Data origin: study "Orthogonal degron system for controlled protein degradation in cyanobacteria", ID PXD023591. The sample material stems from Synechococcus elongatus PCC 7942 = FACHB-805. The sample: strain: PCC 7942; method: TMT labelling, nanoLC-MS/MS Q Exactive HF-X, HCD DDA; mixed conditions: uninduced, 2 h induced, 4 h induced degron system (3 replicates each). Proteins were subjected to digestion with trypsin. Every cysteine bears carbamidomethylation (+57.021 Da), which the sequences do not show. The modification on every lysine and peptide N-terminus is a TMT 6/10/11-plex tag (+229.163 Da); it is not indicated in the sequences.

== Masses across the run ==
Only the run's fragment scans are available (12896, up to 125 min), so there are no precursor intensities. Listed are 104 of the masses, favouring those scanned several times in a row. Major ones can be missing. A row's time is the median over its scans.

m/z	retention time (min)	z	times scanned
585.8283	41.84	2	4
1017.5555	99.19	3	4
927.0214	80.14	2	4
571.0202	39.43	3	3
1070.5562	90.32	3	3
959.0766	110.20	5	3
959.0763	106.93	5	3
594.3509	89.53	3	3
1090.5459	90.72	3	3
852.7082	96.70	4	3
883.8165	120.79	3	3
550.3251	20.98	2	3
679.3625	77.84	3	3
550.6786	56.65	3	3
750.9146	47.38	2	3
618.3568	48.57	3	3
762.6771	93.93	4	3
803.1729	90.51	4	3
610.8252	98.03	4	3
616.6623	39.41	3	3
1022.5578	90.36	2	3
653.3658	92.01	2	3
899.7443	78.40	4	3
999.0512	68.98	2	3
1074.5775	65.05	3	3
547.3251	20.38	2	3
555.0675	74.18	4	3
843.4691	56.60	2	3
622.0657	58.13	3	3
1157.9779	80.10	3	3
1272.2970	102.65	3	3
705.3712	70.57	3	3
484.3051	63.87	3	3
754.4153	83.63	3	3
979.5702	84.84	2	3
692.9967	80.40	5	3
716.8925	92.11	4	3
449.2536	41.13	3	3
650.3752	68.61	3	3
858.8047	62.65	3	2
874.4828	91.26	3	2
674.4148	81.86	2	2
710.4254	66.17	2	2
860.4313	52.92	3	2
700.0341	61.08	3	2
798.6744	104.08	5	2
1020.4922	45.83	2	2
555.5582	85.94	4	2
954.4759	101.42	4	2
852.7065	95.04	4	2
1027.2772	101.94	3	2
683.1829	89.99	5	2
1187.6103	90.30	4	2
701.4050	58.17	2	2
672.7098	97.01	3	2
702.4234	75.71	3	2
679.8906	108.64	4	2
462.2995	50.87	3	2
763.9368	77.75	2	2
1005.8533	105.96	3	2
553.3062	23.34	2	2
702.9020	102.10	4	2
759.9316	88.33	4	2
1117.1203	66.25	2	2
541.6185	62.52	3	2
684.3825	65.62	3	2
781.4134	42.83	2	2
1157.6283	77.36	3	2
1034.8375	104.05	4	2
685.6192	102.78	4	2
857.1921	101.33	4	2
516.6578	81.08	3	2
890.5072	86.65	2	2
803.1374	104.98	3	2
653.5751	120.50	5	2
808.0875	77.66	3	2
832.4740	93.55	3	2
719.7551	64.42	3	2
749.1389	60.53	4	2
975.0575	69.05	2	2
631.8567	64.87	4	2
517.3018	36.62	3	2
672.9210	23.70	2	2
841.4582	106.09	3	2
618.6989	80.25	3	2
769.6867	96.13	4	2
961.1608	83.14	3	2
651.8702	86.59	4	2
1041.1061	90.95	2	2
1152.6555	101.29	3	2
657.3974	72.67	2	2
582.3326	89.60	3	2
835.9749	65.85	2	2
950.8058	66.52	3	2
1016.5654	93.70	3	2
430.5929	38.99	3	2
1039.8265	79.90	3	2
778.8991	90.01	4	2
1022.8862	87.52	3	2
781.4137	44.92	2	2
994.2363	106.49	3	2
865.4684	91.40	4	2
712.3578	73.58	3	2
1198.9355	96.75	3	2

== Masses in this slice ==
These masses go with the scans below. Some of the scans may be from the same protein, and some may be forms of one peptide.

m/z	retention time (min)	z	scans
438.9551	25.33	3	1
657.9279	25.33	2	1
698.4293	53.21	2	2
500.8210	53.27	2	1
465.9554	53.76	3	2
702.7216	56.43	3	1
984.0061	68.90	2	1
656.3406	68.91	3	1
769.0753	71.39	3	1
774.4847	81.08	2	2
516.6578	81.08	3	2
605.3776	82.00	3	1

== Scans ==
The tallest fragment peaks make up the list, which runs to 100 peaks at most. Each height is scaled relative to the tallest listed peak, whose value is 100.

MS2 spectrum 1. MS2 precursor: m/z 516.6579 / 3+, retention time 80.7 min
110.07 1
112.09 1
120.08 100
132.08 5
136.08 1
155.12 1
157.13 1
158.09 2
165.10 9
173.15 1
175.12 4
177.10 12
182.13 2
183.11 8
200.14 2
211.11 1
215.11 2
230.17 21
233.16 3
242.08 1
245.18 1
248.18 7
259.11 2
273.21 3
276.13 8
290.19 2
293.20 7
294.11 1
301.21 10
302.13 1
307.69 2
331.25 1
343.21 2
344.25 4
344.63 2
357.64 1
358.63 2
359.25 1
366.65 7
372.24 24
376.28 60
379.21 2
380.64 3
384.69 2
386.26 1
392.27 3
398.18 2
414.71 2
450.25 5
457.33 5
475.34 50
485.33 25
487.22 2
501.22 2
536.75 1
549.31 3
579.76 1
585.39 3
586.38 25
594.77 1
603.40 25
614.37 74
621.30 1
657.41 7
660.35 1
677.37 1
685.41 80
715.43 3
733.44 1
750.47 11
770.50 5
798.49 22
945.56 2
Assigned peaks:
* 376.28 = y1
* 475.34 = y2
* 603.40 = y3
* 750.47 = y4
* 301.21 = b1
* 372.24 = b2
* 485.33 = b3
* 614.37 = b4
* 685.41 = b5
* 798.49 = b6
* 945.56 = b7
* 359.25 = y1-NH3
* 585.39 = y3-H2O
* 586.38 = y3-NH3
* 733.44 = y4-NH3
* 273.21 = a1
* 344.25 = a2
* 457.33 = a3
* 657.41 = a5
* 770.50 = a6
* 276.13 = internal-FQ
* 120.08 = Imm-F
* 230.17 = intact tag
Match: AAIEALFQVK
Confidence in the match: 99%
From: Large ribosomal subunit protein uL23 (rplW, Q31L09)

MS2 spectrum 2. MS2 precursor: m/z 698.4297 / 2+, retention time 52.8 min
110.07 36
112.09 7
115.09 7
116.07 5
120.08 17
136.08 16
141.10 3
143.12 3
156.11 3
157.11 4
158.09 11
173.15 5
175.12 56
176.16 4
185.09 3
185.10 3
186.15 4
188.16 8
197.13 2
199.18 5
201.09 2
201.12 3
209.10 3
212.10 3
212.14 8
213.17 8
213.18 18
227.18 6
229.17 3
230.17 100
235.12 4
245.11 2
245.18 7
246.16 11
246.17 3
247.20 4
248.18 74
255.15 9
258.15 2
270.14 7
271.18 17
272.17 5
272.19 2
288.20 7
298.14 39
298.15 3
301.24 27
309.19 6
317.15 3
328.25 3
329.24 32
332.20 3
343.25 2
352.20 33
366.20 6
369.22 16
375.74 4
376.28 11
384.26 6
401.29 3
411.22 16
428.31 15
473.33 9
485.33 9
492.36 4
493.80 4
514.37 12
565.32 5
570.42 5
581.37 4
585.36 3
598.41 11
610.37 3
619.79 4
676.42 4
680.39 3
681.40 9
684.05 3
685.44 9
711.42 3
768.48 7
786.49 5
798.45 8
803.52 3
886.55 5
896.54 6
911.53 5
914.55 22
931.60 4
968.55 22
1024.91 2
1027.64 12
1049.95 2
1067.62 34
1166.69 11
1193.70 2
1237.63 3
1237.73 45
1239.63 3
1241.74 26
Assigned peaks:
* 175.12 = y1
* 272.17 = y2
* 369.22 = y3
* 610.37 = y5
* 711.42 = y6
* 798.45 = y7
* 911.53 = y8
* 968.55 = y9
* 1067.62 = y10
* 329.24 = b1
* 428.31 = b2
* 485.33 = b3
* 598.41 = b4
* 685.44 = b5
* 786.49 = b6
* 914.55 = b7
* 1027.64 = b8
* 157.11 = y1-H2O
* 158.09 = y1-NH3
* 255.15 = y2-NH3
* 352.20 = y3-NH3
* 768.48 = b6-H2O
* 896.54 = b7-H2O
* 301.24 = a1
* 570.42 = a4
* 886.55 = a7
* 258.15 = internal-GLS
* 317.15 = internal-STQ
* 112.09 = Imm-R-NH3
* 230.17 = intact tag
Match: VVGLSTQLPPR
Confidence in the match: 99%
From: Large ribosomal subunit protein uL23 (rplW, Q31L09)

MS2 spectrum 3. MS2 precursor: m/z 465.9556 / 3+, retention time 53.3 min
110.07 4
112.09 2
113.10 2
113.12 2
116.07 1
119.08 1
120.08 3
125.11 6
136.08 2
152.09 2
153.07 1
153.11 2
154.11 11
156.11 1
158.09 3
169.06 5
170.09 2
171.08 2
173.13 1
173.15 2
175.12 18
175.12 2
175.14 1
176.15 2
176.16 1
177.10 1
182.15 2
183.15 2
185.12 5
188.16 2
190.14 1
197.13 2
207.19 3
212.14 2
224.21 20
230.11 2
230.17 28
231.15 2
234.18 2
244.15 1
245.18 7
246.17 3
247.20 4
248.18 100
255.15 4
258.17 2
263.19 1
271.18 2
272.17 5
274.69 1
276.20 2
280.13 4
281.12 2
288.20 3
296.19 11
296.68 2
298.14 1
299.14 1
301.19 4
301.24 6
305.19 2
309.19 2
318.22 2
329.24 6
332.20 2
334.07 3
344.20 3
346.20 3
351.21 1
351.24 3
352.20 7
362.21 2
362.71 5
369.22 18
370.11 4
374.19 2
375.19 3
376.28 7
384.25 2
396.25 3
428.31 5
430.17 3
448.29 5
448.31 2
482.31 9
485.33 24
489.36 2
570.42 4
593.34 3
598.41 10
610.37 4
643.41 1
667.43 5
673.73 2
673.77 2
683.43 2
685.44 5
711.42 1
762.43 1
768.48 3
Same neutral mass as scan 2, at another charge. The peaks in common include that scan's b3, b4, b5, y1, y2, y3, y5 and y6.
Assigned peaks:
* 175.12 = y1
* 272.17 = y2
* 369.22 = y3
* 185.12 = y3++
* 482.31 = y4
* 610.37 = y5
* 711.42 = y6
* 329.24 = b1
* 428.31 = b2
* 485.33 = b3
* 598.41 = b4
* 685.44 = b5
* 158.09 = y1-NH3
* 255.15 = y2-NH3
* 351.21 = y3-H2O
* 352.20 = y3-NH3
* 593.34 = y5-NH3
* 667.43 = b5-H2O
* 768.48 = b6-H2O
* 301.24 = a1
* 570.42 = a4
* 112.09 = Imm-R-NH3
* 230.17 = intact tag
Match: VVGLSTQLPPR
Confidence in the match: 99%
From: Large ribosomal subunit protein uL23 (rplW, Q31L09)

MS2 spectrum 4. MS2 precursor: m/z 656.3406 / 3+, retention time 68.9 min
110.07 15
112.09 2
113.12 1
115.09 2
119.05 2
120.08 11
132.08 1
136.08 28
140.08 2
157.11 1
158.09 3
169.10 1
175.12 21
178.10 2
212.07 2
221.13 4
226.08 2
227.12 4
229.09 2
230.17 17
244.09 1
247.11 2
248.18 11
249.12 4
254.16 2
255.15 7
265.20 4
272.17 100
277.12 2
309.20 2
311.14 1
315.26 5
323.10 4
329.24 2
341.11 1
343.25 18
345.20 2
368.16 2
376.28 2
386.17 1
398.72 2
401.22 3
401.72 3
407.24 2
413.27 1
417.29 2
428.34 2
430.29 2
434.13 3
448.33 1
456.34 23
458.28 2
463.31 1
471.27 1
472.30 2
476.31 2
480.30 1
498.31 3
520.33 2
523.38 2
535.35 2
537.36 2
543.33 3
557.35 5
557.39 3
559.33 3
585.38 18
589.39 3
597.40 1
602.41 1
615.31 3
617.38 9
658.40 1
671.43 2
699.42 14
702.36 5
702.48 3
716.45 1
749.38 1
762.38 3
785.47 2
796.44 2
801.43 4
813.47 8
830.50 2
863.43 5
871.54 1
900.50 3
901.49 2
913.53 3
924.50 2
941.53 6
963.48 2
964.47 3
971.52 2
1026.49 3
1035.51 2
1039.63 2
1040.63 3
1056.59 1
Assigned peaks:
* 175.12 = y1
* 272.17 = y2
* 615.31 = y5
* 762.38 = y6
* 863.43 = y7
* 1026.49 = y8
* 343.25 = b1
* 456.34 = b2
* 585.38 = b3
* 699.42 = b4
* 813.47 = b5
* 941.53 = b6
* 157.11 = y1-H2O
* 158.09 = y1-NH3
* 254.16 = y2-H2O
* 255.15 = y2-NH3
* 796.44 = b5-NH3
* 924.50 = b6-NH3
* 315.26 = a1
* 428.34 = a2
* 557.39 = a3
* 671.43 = a4
* 785.47 = a5
* 913.53 = a6
* 221.13 = internal-TF-CO
* 226.08 = internal-EN-H2O
* 229.09 = internal-NN
* 244.09 = internal-EN
* 249.12 = internal-TF
* 277.12 = internal-FE
* 112.09 = Imm-R-NH3
* 120.08 = Imm-F
* 136.08 = Imm-Y
* 230.17 = intact tag
Match: LLENNQYTFEVDPR
Confidence in the match: 99%
From: Large ribosomal subunit protein uL23 (rplW, Q31L09)
Apparently also in the isolation window: VFLLHSPAVASVQVLR, charge 3, m/z 655.73; its peaks: b2 476.31, b3 589.39, b4 702.48, y8 871.54, y10 1039.63

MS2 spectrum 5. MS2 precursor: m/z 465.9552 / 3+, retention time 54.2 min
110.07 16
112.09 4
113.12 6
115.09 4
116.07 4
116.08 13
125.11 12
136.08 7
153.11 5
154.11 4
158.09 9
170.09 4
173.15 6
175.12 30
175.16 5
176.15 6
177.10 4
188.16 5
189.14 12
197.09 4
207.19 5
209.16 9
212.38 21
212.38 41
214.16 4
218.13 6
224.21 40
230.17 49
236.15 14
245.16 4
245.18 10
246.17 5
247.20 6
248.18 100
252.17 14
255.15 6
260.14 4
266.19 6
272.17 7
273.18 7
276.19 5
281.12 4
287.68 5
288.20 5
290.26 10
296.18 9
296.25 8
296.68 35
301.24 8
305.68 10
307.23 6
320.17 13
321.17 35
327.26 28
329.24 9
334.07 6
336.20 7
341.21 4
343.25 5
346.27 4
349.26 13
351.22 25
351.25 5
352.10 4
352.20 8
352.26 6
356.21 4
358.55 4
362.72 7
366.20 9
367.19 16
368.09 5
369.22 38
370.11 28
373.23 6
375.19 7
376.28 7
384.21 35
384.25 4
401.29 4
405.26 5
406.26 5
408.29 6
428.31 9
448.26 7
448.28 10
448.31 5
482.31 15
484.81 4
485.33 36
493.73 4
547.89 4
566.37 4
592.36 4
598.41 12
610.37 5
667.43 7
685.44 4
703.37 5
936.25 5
The same neutral mass as scan 2, at another charge. The peaks in common include scan 2's b2, b3, b4, b5, y1, y2, y3 and y5.
Assigned peaks:
* 175.12 = y1
* 272.17 = y2
* 369.22 = y3
* 482.31 = y4
* 610.37 = y5
* 305.68 = y5++
* 329.24 = b1
* 428.31 = b2
* 485.33 = b3
* 598.41 = b4
* 685.44 = b5
* 158.09 = y1-NH3
* 255.15 = y2-NH3
* 352.20 = y3-NH3
* 667.43 = b5-H2O
* 301.24 = a1
* 112.09 = Imm-R-NH3
* 230.17 = intact tag
Match: VVGLSTQLPPR
Confidence in the match: 99%
From: Large ribosomal subunit protein uL23 (rplW, Q31L09)

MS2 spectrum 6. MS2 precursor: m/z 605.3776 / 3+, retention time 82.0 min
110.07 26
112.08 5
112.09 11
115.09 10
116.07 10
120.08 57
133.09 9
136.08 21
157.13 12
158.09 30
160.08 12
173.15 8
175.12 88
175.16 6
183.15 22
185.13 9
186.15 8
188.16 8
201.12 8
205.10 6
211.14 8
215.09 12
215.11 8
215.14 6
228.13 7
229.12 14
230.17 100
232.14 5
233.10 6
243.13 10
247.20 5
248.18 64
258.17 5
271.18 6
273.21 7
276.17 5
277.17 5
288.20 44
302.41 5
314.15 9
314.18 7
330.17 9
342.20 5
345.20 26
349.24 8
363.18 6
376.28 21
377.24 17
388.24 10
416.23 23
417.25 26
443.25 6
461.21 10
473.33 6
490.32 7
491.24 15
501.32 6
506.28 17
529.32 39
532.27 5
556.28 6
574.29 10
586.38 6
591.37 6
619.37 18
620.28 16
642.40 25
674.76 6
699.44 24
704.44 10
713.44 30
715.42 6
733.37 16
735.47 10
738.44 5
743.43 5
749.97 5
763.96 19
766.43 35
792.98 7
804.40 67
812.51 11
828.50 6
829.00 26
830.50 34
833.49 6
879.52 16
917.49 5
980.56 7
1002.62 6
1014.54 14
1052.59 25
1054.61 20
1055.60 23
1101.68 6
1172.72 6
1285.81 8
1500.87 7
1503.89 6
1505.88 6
Assigned peaks:
* 175.12 = y1
* 288.20 = y2
* 417.25 = y3
* 532.27 = y4
* 1002.62 = y6
* 1101.68 = y7
* 1172.72 = y8
* 1285.81 = y9
* 735.47 = y11++
* 345.20 = b1
* 416.23 = b2
* 529.32 = b3
* 642.40 = b4
* 713.44 = b5
* 812.51 = b6
* 699.44 = b9++
* 763.96 = b10++
* 158.09 = y1-NH3
* 271.18 = y2-NH3
* 388.24 = a2
* 501.32 = a3
* 586.38 = internal-LKD
* 715.42 = internal-LKDE
* 112.09 = Imm-R-NH3
* 230.17 = intact tag
Match: DAILAVLKDELR
Confidence in the match: 99%
From: SAM-dependent methyltransferase (Synpcc7942_2435, Q31KF4)
Apparently also in the isolation window: FELFIVGR, charge 2, m/z 605.36; its peaks: y2 232.14, b2 506.28, b3 619.37, y6 704.44, b4 766.43, y7 833.49, b5 879.52

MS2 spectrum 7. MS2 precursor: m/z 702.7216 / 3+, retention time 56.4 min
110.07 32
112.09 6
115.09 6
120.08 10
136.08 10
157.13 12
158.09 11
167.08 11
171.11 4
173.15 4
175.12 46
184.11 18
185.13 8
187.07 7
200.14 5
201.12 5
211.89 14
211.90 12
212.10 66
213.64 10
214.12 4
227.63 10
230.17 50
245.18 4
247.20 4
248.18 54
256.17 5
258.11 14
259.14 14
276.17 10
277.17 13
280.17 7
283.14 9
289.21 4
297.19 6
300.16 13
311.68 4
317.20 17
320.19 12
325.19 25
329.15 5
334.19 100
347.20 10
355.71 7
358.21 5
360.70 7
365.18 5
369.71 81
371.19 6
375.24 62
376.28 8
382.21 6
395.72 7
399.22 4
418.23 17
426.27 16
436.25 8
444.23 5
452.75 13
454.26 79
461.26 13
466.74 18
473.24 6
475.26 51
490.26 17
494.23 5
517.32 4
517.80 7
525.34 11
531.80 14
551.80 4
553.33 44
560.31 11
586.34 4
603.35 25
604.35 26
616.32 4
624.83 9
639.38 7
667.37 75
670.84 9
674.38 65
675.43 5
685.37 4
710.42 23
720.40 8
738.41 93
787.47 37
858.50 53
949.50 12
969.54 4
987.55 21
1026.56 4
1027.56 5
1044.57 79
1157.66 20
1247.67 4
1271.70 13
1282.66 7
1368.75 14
Assigned peaks:
* 175.12 = y1
* 276.17 = y2
* 375.24 = y3
* 490.26 = y4
* 603.35 = y5
* 674.38 = y6
* 787.47 = y7
* 858.50 = y8
* 987.55 = y9
* 1044.57 = y10
* 1157.66 = y11
* 1271.70 = y12
* 1368.75 = y13
* 720.40 = y14++
* 317.20 = b1
* 454.26 = b2
* 227.63 = b2++
* 553.33 = b3
* 277.17 = b3++
* 667.37 = b4
* 334.19 = b4++
* 738.41 = b5
* 369.71 = b5++
* 418.23 = b6++
* 949.50 = b7
* 475.26 = b7++
* 531.80 = b8++
* 560.31 = b9++
* 624.83 = b10++
* 158.09 = y1-NH3
* 259.14 = y2-NH3
* 358.21 = y3-NH3
* 473.24 = y4-NH3
* 969.54 = y9-H2O
* 1026.56 = y10-H2O
* 436.25 = b2-H2O
* 325.19 = b4-H2O++
* 360.70 = b5-H2O++
* 466.74 = b7-NH3++
* 551.80 = b9-NH3++
* 616.32 = b10-NH3++
* 289.21 = a1
* 426.27 = a2
* 525.34 = a3
* 639.38 = a4
* 710.42 = a5
* 157.13 = internal-AI-CO
* 171.11 = internal-LG
* 184.11 = internal-PN-CO
* 185.13 = internal-AI
* 187.07 = internal-GE
* 201.12 = internal-VT
* 212.10 = internal-PN
* 214.12 = internal-VN
* 256.17 = internal-AIA
* 258.11 = internal-GEA
* 283.14 = internal-NAP
* 300.16 = internal-LGE
* 371.19 = internal-LGEA
* 382.21 = internal-VNAP
* 399.22 = internal-AIDV
* 110.07 = Imm-H
* 112.09 = Imm-R-NH3
* 230.17 = intact tag
* 1027.56 = y10-H2O 13C
Match: SHVNAPNLGEAIAIDVTR
Confidence in the match: 99%
From: SAM-dependent methyltransferase (Synpcc7942_2435, Q31KF4)

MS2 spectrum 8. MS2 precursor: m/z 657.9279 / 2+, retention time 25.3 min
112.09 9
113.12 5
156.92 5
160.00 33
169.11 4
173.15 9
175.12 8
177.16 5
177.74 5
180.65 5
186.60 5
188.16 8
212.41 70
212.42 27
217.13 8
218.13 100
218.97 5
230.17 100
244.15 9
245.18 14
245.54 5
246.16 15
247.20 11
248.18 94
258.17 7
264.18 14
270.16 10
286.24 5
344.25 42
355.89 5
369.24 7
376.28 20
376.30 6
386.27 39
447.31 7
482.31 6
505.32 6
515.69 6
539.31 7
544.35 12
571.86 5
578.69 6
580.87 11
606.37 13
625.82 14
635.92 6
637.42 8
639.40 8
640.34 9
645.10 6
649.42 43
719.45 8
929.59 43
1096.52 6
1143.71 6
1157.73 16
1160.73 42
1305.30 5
Assigned peaks:
* 376.28 = y1
* 505.32 = y2
* 606.37 = y3
* 719.45 = y4
* 929.59 = y6
* 386.27 = b1
* 649.42 = prec-NH3++
* 112.09 = Imm-R-NH3
* 230.17 = intact tag
Match: RPIITEK
Confidence in the match: 99%
From: Large ribosomal subunit protein uL23 (rplW, Q31L09)

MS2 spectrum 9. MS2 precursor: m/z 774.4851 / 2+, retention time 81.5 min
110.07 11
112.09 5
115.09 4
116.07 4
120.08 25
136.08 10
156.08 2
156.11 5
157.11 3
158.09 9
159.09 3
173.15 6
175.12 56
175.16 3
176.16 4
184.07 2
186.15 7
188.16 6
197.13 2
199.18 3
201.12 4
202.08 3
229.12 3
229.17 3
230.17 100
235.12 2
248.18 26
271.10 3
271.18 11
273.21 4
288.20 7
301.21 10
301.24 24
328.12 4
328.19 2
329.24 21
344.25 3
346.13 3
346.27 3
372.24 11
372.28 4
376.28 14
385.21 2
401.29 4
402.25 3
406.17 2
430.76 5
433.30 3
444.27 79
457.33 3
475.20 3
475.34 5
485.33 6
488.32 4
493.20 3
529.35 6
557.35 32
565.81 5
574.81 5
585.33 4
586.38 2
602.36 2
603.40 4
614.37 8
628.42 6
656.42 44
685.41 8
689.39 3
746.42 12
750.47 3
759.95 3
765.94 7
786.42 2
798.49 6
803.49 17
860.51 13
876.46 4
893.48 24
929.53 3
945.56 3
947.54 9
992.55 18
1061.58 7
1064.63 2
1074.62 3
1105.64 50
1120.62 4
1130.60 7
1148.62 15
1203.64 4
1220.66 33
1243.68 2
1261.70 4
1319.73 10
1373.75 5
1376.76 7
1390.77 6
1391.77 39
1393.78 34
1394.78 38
The same neutral mass as scan 1, in a different charge state. The peaks in common include that scan's b4, b5, b6, b7, y1, y2, y3 and y4.
Assigned peaks:
* 376.28 = y1
* 475.34 = y2
* 603.40 = y3
* 750.47 = y4
* 301.21 = b1
* 372.24 = b2
* 485.33 = b3
* 614.37 = b4
* 685.41 = b5
* 798.49 = b6
* 945.56 = b7
* 586.38 = y3-NH3
* 273.21 = a1
* 344.25 = a2
* 457.33 = a3
* 120.08 = Imm-F
* 230.17 = intact tag
Match: AAIEALFQVK
Confidence in the match: 90%
From: Large ribosomal subunit protein uL23 (rplW, Q31L09)
Apparently also in the isolation window: VDLVFGSNSILR, charge 2, m/z 774.95; its peaks: y1 175.12, y2 288.20, y3 401.29, b2 444.27, y4 488.32, b3 557.35, y5 602.36, b4 656.42, y6 689.39, y7 746.42, b5 803.49, b6 860.51, y8 893.48, b7 947.54, y9 992.55, b8 1061.58, y10 1105.64, b9 1148.62, y11 1220.66, b10 1261.70

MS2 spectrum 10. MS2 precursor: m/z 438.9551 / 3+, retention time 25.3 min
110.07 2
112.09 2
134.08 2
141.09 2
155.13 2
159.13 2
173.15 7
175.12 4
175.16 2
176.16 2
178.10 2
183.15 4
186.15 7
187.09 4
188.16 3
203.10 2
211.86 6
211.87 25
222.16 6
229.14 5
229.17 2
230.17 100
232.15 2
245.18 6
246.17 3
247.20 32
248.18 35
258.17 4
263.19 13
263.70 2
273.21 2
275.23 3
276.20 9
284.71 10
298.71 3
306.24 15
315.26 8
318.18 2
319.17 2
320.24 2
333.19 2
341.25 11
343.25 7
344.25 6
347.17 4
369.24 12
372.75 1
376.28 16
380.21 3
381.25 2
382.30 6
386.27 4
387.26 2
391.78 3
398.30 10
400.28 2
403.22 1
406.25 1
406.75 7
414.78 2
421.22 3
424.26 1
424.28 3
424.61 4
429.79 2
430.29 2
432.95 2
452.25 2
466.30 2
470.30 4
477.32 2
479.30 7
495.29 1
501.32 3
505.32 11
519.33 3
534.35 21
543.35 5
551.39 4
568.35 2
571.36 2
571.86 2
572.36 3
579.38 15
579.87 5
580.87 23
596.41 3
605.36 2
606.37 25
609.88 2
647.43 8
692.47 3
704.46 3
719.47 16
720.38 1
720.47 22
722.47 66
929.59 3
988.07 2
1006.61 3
Same neutral mass as scan 8, at another charge and at about the same time. Shared peaks include scan 8's b1, y1, y2, y3 and y6.
Assigned peaks:
* 376.28 = y1
* 505.32 = y2
* 606.37 = y3
* 929.59 = y6
* 386.27 = b1
* 596.41 = b3
* 298.71 = b3++
* 470.30 = b6++
* 466.30 = b2-NH3
* 579.38 = b3-NH3
* 692.47 = b4-NH3
* 432.95 = prec-H2O+++
* 112.09 = Imm-R-NH3
* 230.17 = intact tag
Match: RPIITEK
Confidence in the match: 90%
From: Large ribosomal subunit protein uL23 (rplW, Q31L09)

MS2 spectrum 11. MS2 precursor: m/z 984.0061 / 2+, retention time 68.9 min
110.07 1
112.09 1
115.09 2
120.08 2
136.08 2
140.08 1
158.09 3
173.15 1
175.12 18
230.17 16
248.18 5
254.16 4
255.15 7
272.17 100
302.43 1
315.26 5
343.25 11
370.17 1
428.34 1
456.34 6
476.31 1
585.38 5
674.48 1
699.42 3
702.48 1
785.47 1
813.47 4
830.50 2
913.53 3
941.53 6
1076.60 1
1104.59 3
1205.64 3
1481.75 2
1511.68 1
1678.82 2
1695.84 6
The same neutral mass as scan 4, at another charge and at about the same time. Shared peaks include scan 4's b1, b2, b3, b4, b5, b6, y1 and y2.
Assigned peaks:
* 175.12 = y1
* 272.17 = y2
* 1511.68 = y12
* 343.25 = b1
* 456.34 = b2
* 585.38 = b3
* 699.42 = b4
* 813.47 = b5
* 941.53 = b6
* 1104.59 = b7
* 1205.64 = b8
* 1481.75 = b10
* 1695.84 = b12
* 158.09 = y1-NH3
* 254.16 = y2-H2O
* 255.15 = y2-NH3
* 370.17 = y3-NH3
* 1678.82 = b12-NH3
* 315.26 = a1
* 428.34 = a2
* 785.47 = a5
* 913.53 = a6
* 1076.60 = a7
* 112.09 = Imm-R-NH3
* 120.08 = Imm-F
* 136.08 = Imm-Y
* 230.17 = intact tag
Match: LLENNQYTFEVDPR
Confidence in the match: 99%
From: Large ribosomal subunit protein uL23 (rplW, Q31L09)

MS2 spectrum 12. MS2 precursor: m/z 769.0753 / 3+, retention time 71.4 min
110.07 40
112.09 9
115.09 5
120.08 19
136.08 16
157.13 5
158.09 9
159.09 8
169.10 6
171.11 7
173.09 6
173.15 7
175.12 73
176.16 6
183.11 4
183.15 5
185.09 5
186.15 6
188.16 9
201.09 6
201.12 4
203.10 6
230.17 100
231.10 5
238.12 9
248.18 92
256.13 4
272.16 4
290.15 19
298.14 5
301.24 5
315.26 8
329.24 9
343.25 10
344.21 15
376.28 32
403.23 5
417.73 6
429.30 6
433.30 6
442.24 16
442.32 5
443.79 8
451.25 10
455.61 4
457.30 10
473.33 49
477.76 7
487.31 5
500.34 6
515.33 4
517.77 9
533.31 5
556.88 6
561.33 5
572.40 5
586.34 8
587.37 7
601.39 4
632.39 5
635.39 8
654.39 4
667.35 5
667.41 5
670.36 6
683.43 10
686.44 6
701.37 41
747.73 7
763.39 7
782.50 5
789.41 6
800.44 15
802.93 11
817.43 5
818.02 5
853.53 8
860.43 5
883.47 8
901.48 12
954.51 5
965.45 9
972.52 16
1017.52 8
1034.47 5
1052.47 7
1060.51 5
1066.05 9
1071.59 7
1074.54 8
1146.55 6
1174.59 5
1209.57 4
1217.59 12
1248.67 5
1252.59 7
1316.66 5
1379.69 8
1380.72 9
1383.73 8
Assigned peaks:
* 175.12 = y1
* 290.15 = y2
* 403.23 = y3
* 417.73 = y6++
* 517.77 = y8++
* 667.35 = y11++
* 802.93 = y14++
* 860.43 = y15++
* 344.21 = b1
* 457.30 = b2
* 586.34 = b3
* 701.37 = b4
* 800.44 = b5
* 901.48 = b6
* 972.52 = b7
* 1071.59 = b8
* 1066.05 = b17++
* 158.09 = y1-NH3
* 817.43 = y6-NH3
* 1017.52 = y8-NH3
* 1146.55 = y9-NH3
* 1217.59 = y10-NH3
* 1316.66 = y11-NH3
* 883.47 = b6-H2O
* 954.51 = b7-H2O
* 429.30 = a2
* 763.39 = prec-NH3+++
* 272.16 = internal-VTA
* 112.09 = Imm-R-NH3
* 120.08 = Imm-F
* 230.17 = intact tag
Match: NLEDVTAVAEAEQFRLDR
Confidence in the match: 99%
From: SAM-dependent methyltransferase (Synpcc7942_2435, Q31KF4)

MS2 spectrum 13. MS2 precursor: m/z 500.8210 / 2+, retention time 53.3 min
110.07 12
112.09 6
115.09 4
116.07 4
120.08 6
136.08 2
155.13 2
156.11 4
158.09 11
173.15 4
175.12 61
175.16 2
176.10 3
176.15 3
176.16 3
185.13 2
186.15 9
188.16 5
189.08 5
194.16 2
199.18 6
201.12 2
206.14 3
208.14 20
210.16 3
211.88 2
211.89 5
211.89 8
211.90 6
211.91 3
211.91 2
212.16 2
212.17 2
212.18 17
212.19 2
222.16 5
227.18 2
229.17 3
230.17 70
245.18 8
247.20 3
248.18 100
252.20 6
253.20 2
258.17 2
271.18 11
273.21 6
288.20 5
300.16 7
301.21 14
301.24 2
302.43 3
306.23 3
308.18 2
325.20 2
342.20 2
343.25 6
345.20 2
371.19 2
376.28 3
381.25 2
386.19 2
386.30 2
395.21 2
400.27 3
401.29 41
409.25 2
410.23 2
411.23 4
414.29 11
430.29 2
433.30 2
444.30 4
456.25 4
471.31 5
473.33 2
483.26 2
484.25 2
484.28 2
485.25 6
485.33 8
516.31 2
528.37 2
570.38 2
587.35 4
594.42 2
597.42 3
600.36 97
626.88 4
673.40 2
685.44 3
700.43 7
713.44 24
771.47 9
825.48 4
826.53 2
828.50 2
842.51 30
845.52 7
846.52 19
Assigned peaks:
* 175.12 = y1
* 288.20 = y2
* 401.29 = y3
* 516.31 = y4
* 587.35 = y5
* 700.43 = y6
* 301.21 = b1
* 414.29 = b2
* 485.33 = b3
* 600.36 = b4
* 713.44 = b5
* 826.53 = b6
* 158.09 = y1-NH3
* 271.18 = y2-NH3
* 273.21 = a1
* 386.30 = a2
* 685.44 = a5
* 300.16 = internal-LAD
* 342.20 = internal-DII
* 112.09 = Imm-R-NH3
* 230.17 = intact tag
Match: ALADIIR
Confidence in the match: 99%
From: Large ribosomal subunit protein uL23 (rplW, Q31L09)

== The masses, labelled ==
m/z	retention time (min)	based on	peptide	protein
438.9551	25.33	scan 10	RPIITEK	rplW
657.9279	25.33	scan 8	RPIITEK	rplW
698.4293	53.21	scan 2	VVGLSTQLPPR	rplW
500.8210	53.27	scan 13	ALADIIR	rplW
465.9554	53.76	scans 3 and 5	VVGLSTQLPPR	rplW
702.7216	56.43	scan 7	SHVNAPNLGEAIAIDVTR	SAM-dependent methyltransferase (Q31KF4)
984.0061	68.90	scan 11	LLENNQYTFEVDPR	rplW
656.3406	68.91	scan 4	LLENNQYTFEVDPR	rplW
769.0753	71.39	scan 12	NLEDVTAVAEAEQFRLDR	SAM-dependent methyltransferase (Q31KF4)
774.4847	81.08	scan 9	AAIEALFQVK	rplW
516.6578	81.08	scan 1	AAIEALFQVK	rplW
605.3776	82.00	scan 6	DAILAVLKDELR	SAM-dependent methyltransferase (Q31KF4)

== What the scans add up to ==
- Scans 1, 2, 3, 4, 5, 8, 9, 10, 11 and 13: 5 peptides of Large ribosomal subunit protein uL23 (rplW, Q31L09). These scans cover residues 8-21, 25-38 and 46-66 of its 100 residues.
- Scans 6, 7 and 12: 3 peptides of SAM-dependent methyltransferase (Synpcc7942_2435, Q31KF4). These scans cover residues 15-26, 72-89 and 172-189 of its 206 residues.